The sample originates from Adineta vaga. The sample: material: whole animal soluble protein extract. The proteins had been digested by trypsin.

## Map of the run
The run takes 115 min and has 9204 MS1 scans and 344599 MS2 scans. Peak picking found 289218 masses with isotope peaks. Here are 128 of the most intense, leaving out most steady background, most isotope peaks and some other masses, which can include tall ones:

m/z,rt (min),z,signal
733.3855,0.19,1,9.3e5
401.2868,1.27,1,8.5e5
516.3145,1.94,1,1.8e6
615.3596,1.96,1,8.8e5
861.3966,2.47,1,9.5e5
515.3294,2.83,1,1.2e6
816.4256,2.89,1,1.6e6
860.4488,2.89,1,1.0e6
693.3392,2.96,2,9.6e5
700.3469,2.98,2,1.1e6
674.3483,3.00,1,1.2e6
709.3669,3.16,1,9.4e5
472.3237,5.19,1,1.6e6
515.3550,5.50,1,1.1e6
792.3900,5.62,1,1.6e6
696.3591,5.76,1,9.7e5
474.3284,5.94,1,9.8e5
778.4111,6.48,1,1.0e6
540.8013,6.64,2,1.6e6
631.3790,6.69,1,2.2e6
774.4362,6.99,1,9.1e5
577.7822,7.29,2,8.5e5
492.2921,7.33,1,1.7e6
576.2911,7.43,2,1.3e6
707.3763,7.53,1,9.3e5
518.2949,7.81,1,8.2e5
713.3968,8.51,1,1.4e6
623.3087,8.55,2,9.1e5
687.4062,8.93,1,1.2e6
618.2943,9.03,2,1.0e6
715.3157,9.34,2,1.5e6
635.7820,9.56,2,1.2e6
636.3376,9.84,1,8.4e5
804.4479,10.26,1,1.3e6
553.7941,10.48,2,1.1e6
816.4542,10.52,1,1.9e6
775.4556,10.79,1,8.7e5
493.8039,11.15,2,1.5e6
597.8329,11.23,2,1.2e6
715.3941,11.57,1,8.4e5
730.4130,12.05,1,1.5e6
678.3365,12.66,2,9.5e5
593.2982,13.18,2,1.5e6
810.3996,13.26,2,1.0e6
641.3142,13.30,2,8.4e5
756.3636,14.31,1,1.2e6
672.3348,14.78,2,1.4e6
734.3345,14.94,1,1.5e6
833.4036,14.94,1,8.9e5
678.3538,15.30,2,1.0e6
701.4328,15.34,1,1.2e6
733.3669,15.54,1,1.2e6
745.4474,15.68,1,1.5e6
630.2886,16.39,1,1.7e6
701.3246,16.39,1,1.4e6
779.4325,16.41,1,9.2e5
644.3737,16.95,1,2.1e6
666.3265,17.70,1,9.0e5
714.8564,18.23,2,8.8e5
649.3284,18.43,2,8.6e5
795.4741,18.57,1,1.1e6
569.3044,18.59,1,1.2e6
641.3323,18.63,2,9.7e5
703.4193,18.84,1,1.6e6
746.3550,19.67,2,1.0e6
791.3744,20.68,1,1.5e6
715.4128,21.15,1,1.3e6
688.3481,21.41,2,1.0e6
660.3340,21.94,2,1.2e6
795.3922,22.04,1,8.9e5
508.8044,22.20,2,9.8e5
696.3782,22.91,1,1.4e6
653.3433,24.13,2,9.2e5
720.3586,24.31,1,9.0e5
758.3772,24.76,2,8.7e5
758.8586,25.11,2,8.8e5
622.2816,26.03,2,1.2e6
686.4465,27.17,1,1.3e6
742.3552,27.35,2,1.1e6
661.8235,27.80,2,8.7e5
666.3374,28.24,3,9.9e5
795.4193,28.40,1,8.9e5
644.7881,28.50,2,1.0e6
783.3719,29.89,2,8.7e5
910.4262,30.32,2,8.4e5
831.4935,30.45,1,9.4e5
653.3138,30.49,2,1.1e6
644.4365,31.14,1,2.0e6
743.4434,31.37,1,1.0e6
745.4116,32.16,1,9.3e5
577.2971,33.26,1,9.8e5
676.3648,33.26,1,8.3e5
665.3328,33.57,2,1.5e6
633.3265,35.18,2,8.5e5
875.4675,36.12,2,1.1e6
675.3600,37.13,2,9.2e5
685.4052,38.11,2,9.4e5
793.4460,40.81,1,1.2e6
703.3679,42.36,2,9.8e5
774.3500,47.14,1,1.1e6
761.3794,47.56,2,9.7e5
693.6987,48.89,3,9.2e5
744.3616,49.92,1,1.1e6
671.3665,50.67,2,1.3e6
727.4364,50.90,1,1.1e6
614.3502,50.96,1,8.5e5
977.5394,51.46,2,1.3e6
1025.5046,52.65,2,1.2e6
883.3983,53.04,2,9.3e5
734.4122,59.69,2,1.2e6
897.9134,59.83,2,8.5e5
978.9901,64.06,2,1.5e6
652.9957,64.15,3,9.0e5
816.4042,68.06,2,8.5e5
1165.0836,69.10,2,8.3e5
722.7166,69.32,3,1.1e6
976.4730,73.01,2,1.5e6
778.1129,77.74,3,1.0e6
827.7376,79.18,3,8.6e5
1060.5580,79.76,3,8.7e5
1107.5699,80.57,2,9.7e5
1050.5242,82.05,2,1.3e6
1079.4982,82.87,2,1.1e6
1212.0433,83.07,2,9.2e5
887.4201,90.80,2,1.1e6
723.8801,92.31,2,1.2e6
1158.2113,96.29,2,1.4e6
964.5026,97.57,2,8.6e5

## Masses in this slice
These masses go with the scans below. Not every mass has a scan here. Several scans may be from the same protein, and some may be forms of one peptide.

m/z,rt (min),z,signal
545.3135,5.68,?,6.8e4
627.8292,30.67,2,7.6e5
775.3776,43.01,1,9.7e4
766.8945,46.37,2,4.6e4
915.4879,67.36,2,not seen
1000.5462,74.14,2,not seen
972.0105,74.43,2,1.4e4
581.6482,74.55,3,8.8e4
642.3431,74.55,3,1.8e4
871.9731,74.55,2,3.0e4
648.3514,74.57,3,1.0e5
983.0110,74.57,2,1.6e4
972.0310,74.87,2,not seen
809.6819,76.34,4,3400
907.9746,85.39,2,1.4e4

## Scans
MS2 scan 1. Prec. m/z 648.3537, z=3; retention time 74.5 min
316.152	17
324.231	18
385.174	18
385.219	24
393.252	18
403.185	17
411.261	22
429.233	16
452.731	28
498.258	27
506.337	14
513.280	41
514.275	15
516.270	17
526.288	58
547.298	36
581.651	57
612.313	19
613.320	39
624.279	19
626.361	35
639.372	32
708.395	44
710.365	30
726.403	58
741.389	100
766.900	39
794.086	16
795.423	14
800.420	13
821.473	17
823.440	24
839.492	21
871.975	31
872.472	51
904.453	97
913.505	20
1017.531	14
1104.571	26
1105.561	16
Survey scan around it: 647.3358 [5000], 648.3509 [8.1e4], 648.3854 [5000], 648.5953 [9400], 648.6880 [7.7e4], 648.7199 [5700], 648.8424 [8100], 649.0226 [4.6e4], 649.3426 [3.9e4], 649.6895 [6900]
Candidate: LSPLISDLSLYDIQHTK
Certainty: firm
Matched peaks:
- 316.15: int(ISD)
- 324.23: int(PLI)
- 385.22: y3
- 393.25: b4-H2O
- 403.19: int(SDLS)
- 411.26: b4
- 429.23: int(LISD)
- 452.73: y7 2+
- 506.34: b5-H2O
- 513.28: y4
- 526.29: int(PLISD)
- 581.65: y15 3+
- 626.36: y5
- 639.37: int(PLISDL)
- 708.40: b7-H2O
- 710.37: y12 2+
- 726.40: b7
- 741.39: y6
- 766.90: y13 2+
- 821.47: b8-H2O
- 823.44: y14 2+
- 839.49: b8
- 871.98: y15 2+
- 872.47: y15 2+ 13C
- 904.45: y7
- 1017.53: y8
- 1104.57: y9

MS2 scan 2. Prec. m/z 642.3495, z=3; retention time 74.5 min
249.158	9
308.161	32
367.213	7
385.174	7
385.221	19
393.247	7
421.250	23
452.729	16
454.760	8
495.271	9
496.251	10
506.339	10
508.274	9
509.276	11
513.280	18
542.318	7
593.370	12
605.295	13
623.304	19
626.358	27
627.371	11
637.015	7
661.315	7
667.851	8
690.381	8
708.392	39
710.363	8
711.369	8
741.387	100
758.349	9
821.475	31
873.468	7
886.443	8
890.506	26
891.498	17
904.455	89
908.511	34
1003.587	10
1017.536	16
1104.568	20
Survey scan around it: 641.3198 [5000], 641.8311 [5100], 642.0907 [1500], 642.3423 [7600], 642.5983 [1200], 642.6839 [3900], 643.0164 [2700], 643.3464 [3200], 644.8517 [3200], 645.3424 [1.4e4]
Compared with scan 1, this peptide measures about 18.01 Da lighter. Recurring here: scan 1's y4, y5, y6, y7, y7 2+, y8, y9 and y12 2+. Moved by the same mass: scan 1's b4 to 393.25, b7 to 708.39, b8 to 821.48.
Candidate: LS[-18.0106]PLISDLSLYDIQHTK
Certainty: fair
Matched peaks:
- 367.21: y3-H2O
- 385.22: y3
- 393.25: b4
- 452.73: y7 2+
- 495.27: y4-H2O
- 496.25: y4-NH3
- 506.34: b5
- 509.28: y8 2+
- 513.28: y4
- 593.37: b6
- 626.36: y5
- 690.38: b7-H2O
- 708.39: b7
- 710.36: y12 2+
- 741.39: y6
- 821.48: b8
- 886.44: y7-H2O
- 890.51: b9-H2O
- 904.46: y7
- 908.51: b9
- 1003.59: b10-H2O
- 1017.54: y8
- 1104.57: y9

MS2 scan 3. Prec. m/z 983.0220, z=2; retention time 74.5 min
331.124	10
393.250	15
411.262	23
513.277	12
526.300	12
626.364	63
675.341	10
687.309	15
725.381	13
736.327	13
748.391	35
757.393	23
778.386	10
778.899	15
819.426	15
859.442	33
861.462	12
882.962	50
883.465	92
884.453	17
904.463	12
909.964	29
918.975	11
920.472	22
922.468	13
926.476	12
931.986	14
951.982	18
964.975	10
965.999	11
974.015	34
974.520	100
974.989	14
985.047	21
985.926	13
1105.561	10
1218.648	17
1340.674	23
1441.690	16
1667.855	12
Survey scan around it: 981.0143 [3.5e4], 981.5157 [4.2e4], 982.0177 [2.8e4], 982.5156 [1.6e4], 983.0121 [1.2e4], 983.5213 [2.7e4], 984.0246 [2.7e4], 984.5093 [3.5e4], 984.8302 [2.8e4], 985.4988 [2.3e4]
Compared with scan 1, this peptide measures about 21.99 Da heavier. Shared peaks include that scan's b4, y4, y5 and y7. Moved by the same mass, divided by the ion's charge: that scan's b7 to 748.39, b8 to 861.46, y15 2+ to 882.96.
Candidate: LSPLISDLSLYDIQHTK + a sodium ion in place of a proton (+21.982 Da) (site open)
Certainty: good
Matched peaks:
- 393.25: b4-H2O
- 411.26: b4
- 513.28: y4
- 626.36: y5
- 748.39: b7
- 859.44: b15 2+
- 861.46: b8
- 882.96: y15 2+
- 883.47: y15 2+ 13C
- 904.46: y7
- 909.96: b16 2+
- 926.48: y16 2+
- 974.02: prec-H2O 2+
- 974.52: prec-NH3 2+
- 1441.69: y12
- 1667.86: y14

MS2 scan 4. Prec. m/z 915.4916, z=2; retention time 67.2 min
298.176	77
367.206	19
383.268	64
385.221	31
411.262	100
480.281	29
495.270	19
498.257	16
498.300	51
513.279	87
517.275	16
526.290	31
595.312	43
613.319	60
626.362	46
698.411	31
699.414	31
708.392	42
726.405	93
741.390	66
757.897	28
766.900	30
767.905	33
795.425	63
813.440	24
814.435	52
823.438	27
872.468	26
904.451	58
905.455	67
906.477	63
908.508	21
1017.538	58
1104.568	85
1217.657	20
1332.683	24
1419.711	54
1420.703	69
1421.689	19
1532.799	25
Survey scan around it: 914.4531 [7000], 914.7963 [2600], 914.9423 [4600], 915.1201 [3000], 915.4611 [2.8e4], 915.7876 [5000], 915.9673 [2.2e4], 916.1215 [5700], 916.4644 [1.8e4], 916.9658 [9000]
Relative to scan 1, this peptide measures about 113.07 Da lighter. Shared peaks include that scan's y4, y5, y6, y7, y8, y9, y13 2+ and y14 2+. Shifted by that mass: that scan's b7 to 613.32 (b6 here), b8 to 726.41 (b7 here).
Candidate: SPLISDLSLYDIQHTK
Certainty: firm
Matched peaks:
- 298.18: b3
- 367.21: y3-H2O
- 383.27: a4
- 385.22: y3
- 411.26: b4
- 480.28: b5-H2O
- 495.27: y4-H2O
- 498.30: b5
- 513.28: y4
- 526.29: int(PLISD)
- 595.31: b6-H2O
- 613.32: b6
- 626.36: y5
- 698.41: a7
- 708.39: b7-H2O
- 726.41: b7
- 741.39: y6
- 757.90: y13-H2O 2+
- 766.90: y13 2+
- 795.43: b8-H2O
- 813.44: b8
- 814.44: y14-H2O 2+
- 823.44: y14 2+
- 904.45: y7
- 905.46: y7 13C
- 906.48: prec-H2O 2+
- 908.51: b9-H2O
- 1017.54: y8
- 1104.57: y9
- 1217.66: y10
- 1332.68: y11
- 1419.71: y12
- 1420.70: y12 13C
- 1532.80: y13

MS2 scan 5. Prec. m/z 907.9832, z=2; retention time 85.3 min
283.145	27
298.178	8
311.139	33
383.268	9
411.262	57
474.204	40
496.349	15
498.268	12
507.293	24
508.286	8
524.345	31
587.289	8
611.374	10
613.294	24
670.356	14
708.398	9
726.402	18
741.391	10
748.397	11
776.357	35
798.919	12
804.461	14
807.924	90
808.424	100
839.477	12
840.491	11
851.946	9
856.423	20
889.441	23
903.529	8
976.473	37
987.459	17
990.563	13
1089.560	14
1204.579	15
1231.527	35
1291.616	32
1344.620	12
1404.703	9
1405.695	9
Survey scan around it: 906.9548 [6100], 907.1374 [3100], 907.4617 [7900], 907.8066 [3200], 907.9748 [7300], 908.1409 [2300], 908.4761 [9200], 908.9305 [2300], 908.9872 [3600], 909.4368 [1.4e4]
Relative to scan 1, the neutral mass is about 128.09 Da lighter. Shared peaks include scan 1's b4 and b7. Shifted by that mass: that scan's y5 to 498.27 (y4 here), y6 to 613.29 (y5 here), y7 to 776.36 (y6 here), y8 to 889.44 (y7 here), y9 to 976.47 (y8 here).
Candidate: LSPLISDLSLYDIQHT
Certainty: firm
Matched peaks:
- 298.18: b3
- 383.27: a4
- 411.26: b4
- 496.35: a5
- 498.27: y4
- 524.35: b5
- 611.37: b6
- 613.29: y5
- 708.40: b7-H2O
- 726.40: b7
- 776.36: y6
- 798.92: y14-H2O 2+
- 807.92: y14 2+
- 808.42: y14 2+ 13C
- 889.44: y7
- 976.47: y8
- 1089.56: y9
- 1204.58: y10
- 1291.62: y11
- 1404.70: y12
- 1405.70: y12 13C

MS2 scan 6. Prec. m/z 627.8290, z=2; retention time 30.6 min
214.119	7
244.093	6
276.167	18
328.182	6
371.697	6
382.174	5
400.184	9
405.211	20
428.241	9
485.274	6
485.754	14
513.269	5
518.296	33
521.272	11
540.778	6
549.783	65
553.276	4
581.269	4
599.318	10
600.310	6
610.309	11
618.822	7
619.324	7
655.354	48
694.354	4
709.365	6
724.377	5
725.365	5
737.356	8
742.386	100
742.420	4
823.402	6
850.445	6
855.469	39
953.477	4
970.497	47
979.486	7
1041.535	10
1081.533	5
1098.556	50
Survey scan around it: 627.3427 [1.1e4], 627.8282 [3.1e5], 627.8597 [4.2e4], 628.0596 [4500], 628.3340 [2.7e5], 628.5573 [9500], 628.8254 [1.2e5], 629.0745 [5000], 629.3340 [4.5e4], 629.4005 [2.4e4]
Candidate: GVGADLSHIETR
Certainty: firm
Matched peaks:
- 214.12: b3
- 244.09: int(GAD)
- 276.17: y2
- 371.70: y6 2+
- 382.17: b5-H2O
- 400.18: b5
- 405.21: y3
- 428.24: y7 2+
- 485.27: a6
- 485.75: y8 2+
- 513.27: b6
- 518.30: y4
- 521.27: y9 2+
- 540.78: b11 2+
- 549.78: y10 2+
- 599.32: y11 2+
- 618.82: prec-H2O 2+
- 619.32: prec-H2O 2+ 13C
- 655.35: y5
- 709.37: a8
- 724.38: y6-H2O
- 725.37: y6-NH3
- 737.36: b8
- 742.39: y6
- 850.45: b9
- 855.47: y7
- 953.48: y8-NH3
- 970.50: y8
- 979.49: b10
- 1041.54: y9
- 1081.53: y10-NH3
- 1098.56: y10

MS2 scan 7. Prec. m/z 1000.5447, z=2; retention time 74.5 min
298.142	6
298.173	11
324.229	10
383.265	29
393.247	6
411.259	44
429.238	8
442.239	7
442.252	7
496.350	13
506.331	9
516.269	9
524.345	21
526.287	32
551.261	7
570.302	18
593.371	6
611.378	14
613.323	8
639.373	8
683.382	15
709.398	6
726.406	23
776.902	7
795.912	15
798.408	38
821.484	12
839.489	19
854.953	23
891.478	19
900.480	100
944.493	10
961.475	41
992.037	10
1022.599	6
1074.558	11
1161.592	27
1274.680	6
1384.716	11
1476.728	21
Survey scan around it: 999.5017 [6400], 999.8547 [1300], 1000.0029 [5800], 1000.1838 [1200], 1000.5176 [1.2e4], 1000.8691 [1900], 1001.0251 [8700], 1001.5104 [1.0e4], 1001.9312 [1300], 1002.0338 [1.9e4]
Against scan 1, the neutral mass is about 57.04 Da heavier. The peaks in common include that scan's b4, b7 and b8. Moved by the same mass: scan 1's y4 to 570.30, y5 to 683.38, y6 to 798.41, y7 to 961.48, y8 to 1074.56.
Candidate: LSPLISDLSLYDIQH[+57.0215]TK
Certainty: tentative
Alternatives: LSPLISDLSLYDIQHTK[+57.0215] [speculative]
Matched peaks (first sequence):
- 298.17: b3
- 324.23: int(PLI)
- 383.27: a4
- 393.25: b4-H2O
- 411.26: b4
- 429.24: int(LISD)
- 442.24: y3
- 496.35: a5
- 506.33: b5-H2O
- 524.35: b5
- 526.29: int(PLISD)
- 551.26: int(DIQH[+57.0215])
- 570.30: y4
- 593.37: b6-H2O
- 611.38: b6
- 639.37: int(PLISDL)
- 683.38: y5
- 726.41: b7
- 798.41: y6
- 821.48: b8-H2O
- 839.49: b8
- 891.48: y15-H2O 2+
- 900.48: y15 2+
- 961.48: y7
- 992.04: prec-NH3 2+
- 1074.56: y8
- 1161.59: y9
- 1274.68: y10
- 1476.73: y12

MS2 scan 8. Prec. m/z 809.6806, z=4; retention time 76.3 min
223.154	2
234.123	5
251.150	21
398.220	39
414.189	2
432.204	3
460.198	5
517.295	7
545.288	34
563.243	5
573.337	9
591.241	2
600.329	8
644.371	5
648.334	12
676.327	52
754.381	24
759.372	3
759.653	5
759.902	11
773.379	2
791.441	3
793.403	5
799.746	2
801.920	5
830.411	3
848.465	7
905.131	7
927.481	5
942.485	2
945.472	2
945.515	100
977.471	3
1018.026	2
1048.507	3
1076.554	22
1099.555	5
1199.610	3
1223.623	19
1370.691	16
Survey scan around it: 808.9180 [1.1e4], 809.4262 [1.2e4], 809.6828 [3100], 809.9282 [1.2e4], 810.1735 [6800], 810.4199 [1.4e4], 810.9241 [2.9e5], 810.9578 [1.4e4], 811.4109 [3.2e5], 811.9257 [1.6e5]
Candidate: none found

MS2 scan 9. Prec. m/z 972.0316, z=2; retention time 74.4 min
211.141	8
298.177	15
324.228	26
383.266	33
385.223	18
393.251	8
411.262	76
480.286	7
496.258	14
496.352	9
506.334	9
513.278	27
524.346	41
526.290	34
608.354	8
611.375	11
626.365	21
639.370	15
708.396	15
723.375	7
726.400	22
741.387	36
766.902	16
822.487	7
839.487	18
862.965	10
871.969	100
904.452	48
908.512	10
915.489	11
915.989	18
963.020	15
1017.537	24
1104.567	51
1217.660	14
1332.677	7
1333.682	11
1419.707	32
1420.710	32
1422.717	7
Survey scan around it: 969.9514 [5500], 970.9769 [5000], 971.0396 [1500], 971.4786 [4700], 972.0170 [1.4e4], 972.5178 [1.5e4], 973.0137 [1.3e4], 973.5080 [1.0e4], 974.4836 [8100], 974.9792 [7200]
Same neutral mass as scan 1, in a different charge state and at about the same time. The peaks in common include scan 1's y4, y5, y6, y7, y8, y9, y13 2+ and y15 2+.
Candidate: LSPLISDLSLYDIQHTK
Certainty: firm
Matched peaks:
- 298.18: b3
- 324.23: int(PLI)
- 383.27: a4
- 385.22: y3
- 393.25: b4-H2O
- 411.26: b4
- 496.26: y4-NH3
- 496.35: a5
- 506.33: b5-H2O
- 513.28: y4
- 524.35: b5
- 526.29: int(PLISD)
- 608.35: y5-H2O
- 611.38: b6
- 626.37: y5
- 639.37: int(PLISDL)
- 708.40: b7-H2O
- 723.38: y6-H2O
- 726.40: b7
- 741.39: y6
- 766.90: y13 2+
- 839.49: b8
- 862.97: y15-H2O 2+
- 871.97: y15 2+
- 904.45: y7
- 908.51: b9-H2O
- 915.49: y16 2+
- 915.99: y16 2+ 13C
- 963.02: prec-H2O 2+
- 1017.54: y8
- 1104.57: y9
- 1217.66: y10
- 1332.68: y11
- 1333.68: y11 13C
- 1419.71: y12
- 1420.71: y12 13C

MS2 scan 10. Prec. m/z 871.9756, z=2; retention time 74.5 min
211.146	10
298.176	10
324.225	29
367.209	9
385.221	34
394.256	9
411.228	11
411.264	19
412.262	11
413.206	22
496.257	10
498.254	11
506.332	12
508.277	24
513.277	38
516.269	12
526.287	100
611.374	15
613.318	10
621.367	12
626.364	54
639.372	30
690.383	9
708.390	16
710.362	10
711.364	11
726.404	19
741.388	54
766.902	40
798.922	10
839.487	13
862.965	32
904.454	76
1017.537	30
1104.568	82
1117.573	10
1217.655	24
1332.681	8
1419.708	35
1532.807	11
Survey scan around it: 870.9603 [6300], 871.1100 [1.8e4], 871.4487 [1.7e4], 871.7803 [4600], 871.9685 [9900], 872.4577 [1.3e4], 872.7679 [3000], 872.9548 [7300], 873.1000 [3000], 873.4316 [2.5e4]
Compared with scan 4, this peptide measures about 87.03 Da lighter. Shared peaks include scan 4's y7, y8, y9, y10, y11, y12, y13 and y13 2+. Moved by the same mass: scan 4's b3 to 211.15 (b2 here), b4 to 324.23 (b3 here), b5 to 411.26 (b4 here), b6 to 526.29 (b5 here), b7 to 639.37 (b6 here).
Candidate: PLISDLSLYDIQHTK
Certainty: firm
Matched peaks:
- 211.15: b2
- 324.23: b3
- 367.21: y3-H2O
- 385.22: y3
- 411.26: b4
- 496.26: y4-NH3
- 508.28: b5-H2O
- 513.28: y4
- 526.29: b5
- 611.37: a6
- 621.37: b6-H2O
- 626.36: y5
- 639.37: b6
- 708.39: b7-H2O
- 710.36: y12 2+
- 726.40: b7
- 741.39: y6
- 766.90: y13 2+
- 798.92: b14 2+
- 839.49: b8
- 862.97: prec-H2O 2+
- 904.45: y7
- 1017.54: y8
- 1104.57: y9
- 1117.57: b10
- 1217.66: y10
- 1332.68: y11
- 1419.71: y12
- 1532.81: y13

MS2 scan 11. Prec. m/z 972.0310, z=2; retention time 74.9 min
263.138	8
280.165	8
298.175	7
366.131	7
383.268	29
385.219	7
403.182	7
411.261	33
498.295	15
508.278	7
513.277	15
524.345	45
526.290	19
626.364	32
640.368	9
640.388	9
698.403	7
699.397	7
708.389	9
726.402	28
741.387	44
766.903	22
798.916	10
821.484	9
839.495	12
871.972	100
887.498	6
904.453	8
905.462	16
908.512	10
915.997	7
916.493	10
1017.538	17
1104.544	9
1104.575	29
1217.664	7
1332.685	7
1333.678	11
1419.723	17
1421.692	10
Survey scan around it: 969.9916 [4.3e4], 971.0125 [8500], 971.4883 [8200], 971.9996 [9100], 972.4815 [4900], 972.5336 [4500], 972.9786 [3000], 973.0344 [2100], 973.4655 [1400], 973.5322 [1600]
Same precursor as scan 9 and at about the same time. The peaks in common include scan 9's y7, y8, y9, y10, y11, y12, y13 2+ and y15 2+.
Candidate: LSPLISDLSLYDIQHTK
Certainty: firm
Matched peaks:
- 280.17: b3-H2O
- 298.18: b3
- 383.27: a4
- 385.22: y3
- 403.18: int(SDLS)
- 411.26: b4
- 513.28: y4
- 524.35: b5
- 526.29: int(PLISD)
- 626.36: y5
- 708.39: b7-H2O
- 726.40: b7
- 741.39: y6
- 766.90: y13 2+
- 821.48: b8-H2O
- 839.50: b8
- 871.97: y15 2+
- 904.45: y7
- 908.51: b9-H2O
- 1017.54: y8
- 1104.58: y9
- 1217.66: y10
- 1332.69: y11
- 1419.72: y12

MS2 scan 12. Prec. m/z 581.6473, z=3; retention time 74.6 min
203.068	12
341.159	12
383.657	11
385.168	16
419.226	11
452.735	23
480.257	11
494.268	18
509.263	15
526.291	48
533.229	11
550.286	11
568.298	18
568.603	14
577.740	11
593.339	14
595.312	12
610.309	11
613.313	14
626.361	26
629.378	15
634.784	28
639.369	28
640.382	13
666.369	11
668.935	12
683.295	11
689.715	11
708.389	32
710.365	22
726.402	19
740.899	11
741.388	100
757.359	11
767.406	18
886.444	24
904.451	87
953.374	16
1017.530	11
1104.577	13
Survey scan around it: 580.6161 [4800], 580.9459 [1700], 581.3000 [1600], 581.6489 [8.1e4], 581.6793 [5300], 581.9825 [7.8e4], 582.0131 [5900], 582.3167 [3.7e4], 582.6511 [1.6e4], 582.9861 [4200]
Same neutral mass as scan 10, at another charge and at about the same time. Recurring here: scan 10's b6, b7, y5, y6, y7, y8, y9 and y12 2+.
Candidate: PLISDLSLYDIQHTK
Certainty: firm
Matched peaks:
- 203.07: int(SD)
- 452.74: y7 2+
- 480.26: int(IQHT)
- 509.26: y8 2+
- 526.29: b5
- 626.36: y5
- 639.37: b6
- 708.39: b7-H2O
- 710.37: y12 2+
- 726.40: b7
- 741.39: y6
- 886.44: y7-H2O
- 904.45: y7
- 1017.53: y8
- 1104.58: y9

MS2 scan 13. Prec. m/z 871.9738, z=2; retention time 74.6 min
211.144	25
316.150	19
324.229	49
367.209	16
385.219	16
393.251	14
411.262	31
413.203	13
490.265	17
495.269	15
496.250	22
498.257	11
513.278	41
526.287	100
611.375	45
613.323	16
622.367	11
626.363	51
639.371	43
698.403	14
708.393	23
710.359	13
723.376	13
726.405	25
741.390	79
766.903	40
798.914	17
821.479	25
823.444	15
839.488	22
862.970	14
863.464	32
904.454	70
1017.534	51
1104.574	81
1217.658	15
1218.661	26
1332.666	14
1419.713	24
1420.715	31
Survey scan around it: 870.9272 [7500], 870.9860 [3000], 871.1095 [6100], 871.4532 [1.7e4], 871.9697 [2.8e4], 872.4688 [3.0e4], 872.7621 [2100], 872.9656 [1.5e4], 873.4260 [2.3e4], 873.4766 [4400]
The same precursor as scan 10 and at about the same time. Recurring here: that scan's y6, y7, y8, y9, y10, y12, y12 2+ and y13 2+.
Candidate: PLISDLSLYDIQHTK
Certainty: firm
Matched peaks:
- 211.14: b2
- 316.15: int(ISD)
- 324.23: b3
- 367.21: y3-H2O
- 385.22: y3
- 393.25: b4-H2O
- 411.26: b4
- 495.27: y4-H2O
- 496.25: y4-NH3
- 513.28: y4
- 526.29: b5
- 611.38: a6
- 626.36: y5
- 639.37: b6
- 708.39: b7-H2O
- 710.36: y12 2+
- 723.38: y6-H2O
- 726.41: b7
- 741.39: y6
- 766.90: y13 2+
- 798.91: b14 2+
- 821.48: b8-H2O
- 823.44: y14 2+
- 839.49: b8
- 862.97: prec-H2O 2+
- 863.46: prec-NH3 2+
- 904.45: y7
- 1017.53: y8
- 1104.57: y9
- 1217.66: y10
- 1419.71: y12
- 1420.72: y12 13C

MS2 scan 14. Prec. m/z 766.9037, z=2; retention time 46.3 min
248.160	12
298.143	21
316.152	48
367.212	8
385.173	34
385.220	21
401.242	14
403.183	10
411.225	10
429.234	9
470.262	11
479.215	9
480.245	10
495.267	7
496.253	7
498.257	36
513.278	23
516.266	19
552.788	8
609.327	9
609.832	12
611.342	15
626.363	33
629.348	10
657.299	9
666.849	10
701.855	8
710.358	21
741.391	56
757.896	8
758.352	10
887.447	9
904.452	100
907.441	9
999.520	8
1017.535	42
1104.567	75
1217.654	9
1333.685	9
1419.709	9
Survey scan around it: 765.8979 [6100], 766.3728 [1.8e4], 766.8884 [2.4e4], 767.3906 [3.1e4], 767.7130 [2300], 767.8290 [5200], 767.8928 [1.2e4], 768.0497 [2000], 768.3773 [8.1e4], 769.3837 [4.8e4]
Compared with scan 12, the neutral mass is about 210.13 Da lighter. Recurring here: that scan's y5, y6, y7, y8, y9 and y12 2+. Moved by the same mass: scan 12's b6 to 429.23 (b4 here), b7 to 516.27 (b5 here).
Candidate: ISDLSLYDIQHTK
Certainty: firm
Matched peaks:
- 248.16: y2
- 298.14: b3-H2O
- 316.15: b3
- 367.21: y3-H2O
- 385.22: y3
- 401.24: a4
- 403.18: int(SDLS)
- 411.23: b4-H2O
- 429.23: b4
- 479.22: int(SLYD)
- 495.27: y4-H2O
- 496.25: y4-NH3
- 498.26: b5-H2O
- 513.28: y4
- 516.27: b5
- 552.79: y9 2+
- 609.33: y10 2+
- 609.83: y10 2+ 13C
- 611.34: b6-H2O
- 626.36: y5
- 629.35: b6
- 666.85: y11 2+
- 710.36: y12 2+
- 741.39: y6
- 757.90: prec-H2O 2+
- 904.45: y7
- 907.44: b8
- 999.52: y8-H2O
- 1017.54: y8
- 1104.57: y9
- 1217.65: y10
- 1419.71: y12

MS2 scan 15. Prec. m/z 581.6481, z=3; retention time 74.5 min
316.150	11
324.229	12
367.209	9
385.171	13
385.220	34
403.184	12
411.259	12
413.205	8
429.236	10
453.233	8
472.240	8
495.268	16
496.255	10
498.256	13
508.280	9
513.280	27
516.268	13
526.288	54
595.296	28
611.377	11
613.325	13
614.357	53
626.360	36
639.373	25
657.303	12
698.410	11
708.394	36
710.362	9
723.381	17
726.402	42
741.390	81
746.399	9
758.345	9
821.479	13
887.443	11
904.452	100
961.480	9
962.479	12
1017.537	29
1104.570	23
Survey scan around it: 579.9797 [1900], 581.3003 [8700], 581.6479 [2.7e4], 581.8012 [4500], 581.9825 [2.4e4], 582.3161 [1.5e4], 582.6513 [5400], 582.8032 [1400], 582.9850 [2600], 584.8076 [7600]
Same precursor as scan 12 and at about the same time. Recurring here: scan 12's b6, b7, y5, y6, y7, y8, y9 and y12 2+.
Candidate: PLISDLSLYDIQHTK
Certainty: firm
Matched peaks:
- 316.15: int(ISD)
- 324.23: b3
- 367.21: y3-H2O
- 385.22: y3
- 403.18: int(SDLS)
- 411.26: b4
- 429.24: int(LISD)
- 495.27: y4-H2O
- 496.26: y4-NH3
- 508.28: b5-H2O
- 513.28: y4
- 526.29: b5
- 611.38: a6
- 626.36: y5
- 639.37: b6
- 698.41: a7
- 708.39: b7-H2O
- 710.36: y12 2+
- 723.38: y6-H2O
- 726.40: b7
- 741.39: y6
- 821.48: b8-H2O
- 904.45: y7
- 1017.54: y8
- 1104.57: y9

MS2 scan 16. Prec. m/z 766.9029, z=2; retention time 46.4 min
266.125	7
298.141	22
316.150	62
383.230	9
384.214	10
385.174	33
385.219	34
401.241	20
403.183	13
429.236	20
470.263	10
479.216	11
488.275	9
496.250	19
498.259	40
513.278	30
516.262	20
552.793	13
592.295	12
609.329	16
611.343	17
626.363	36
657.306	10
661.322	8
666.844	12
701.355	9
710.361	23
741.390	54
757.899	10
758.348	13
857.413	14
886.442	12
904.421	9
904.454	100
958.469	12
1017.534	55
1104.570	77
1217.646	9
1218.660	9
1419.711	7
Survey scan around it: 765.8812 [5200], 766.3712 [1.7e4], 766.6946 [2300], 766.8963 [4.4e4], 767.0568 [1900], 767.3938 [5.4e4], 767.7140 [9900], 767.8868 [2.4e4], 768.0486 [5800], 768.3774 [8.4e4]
Same precursor as scan 14 and at about the same time. Shared peaks include that scan's y8, y9, y9 2+, y10, y10 2+, y11 2+, y12 and y12 2+.
Candidate: ISDLSLYDIQHTK
Certainty: firm
Matched peaks:
- 266.13: int(QH)
- 298.14: b3-H2O
- 316.15: b3
- 385.22: y3
- 401.24: a4
- 403.18: int(SDLS)
- 429.24: b4
- 479.22: int(SLYD)
- 488.28: a5
- 496.25: y4-NH3
- 498.26: b5-H2O
- 513.28: y4
- 516.26: b5
- 552.79: y9 2+
- 609.33: y10 2+
- 611.34: b6-H2O
- 626.36: y5
- 666.84: y11 2+
- 701.36: y12-H2O 2+
- 710.36: y12 2+
- 741.39: y6
- 757.90: prec-H2O 2+
- 886.44: y7-H2O
- 904.45: y7
- 1017.53: y8
- 1104.57: y9
- 1217.65: y10
- 1218.66: y10 13C
- 1419.71: y12

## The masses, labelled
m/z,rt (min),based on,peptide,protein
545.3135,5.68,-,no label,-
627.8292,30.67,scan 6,GVGADLSHIETR,Malate dehydrogenase (A0A819BM66)
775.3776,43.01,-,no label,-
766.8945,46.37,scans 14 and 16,ISDLSLYDIQHTK,Malate dehydrogenase (A0A819BM66)
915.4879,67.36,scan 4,SPLISDLSLYDIQHTK,Malate dehydrogenase (A0A819BM66)
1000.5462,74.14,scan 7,LSPLISDLSLYDIQH[+57.0215]TK (uncertain),"Malate dehydrogenase (A0A819BM66), if the peptide is right"
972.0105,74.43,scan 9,LSPLISDLSLYDIQHTK,Malate dehydrogenase (A0A819BM66)
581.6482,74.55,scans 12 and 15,PLISDLSLYDIQHTK,Malate dehydrogenase (A0A819BM66)
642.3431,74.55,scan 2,LS[-18.0106]PLISDLSLYDIQHTK (uncertain),"Malate dehydrogenase (A0A819BM66), if the peptide is right"
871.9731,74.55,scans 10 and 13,PLISDLSLYDIQHTK,Malate dehydrogenase (A0A819BM66)
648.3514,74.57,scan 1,LSPLISDLSLYDIQHTK,Malate dehydrogenase (A0A819BM66)
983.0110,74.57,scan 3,"LSPLISDLSLYDIQHTK, carrying a sodium ion in place of a proton (+21.982 Da) at an undetermined site",Malate dehydrogenase (A0A819BM66)
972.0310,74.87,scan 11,LSPLISDLSLYDIQHTK,Malate dehydrogenase (A0A819BM66)
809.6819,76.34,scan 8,no label,-
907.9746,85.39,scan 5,LSPLISDLSLYDIQHT,Malate dehydrogenase (A0A819BM66)

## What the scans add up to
- Scans 1, 3, 4, 5, 6, 9, 10, 11, 12, 13, 14, 15 and 16: 6 peptides of Malate dehydrogenase (JYZ213_LOCUS32073, A0A819BM66, Adineta steineri). These scans cover residues 54-82 of its 350 residues. Scans 2 and 7 may belong here too.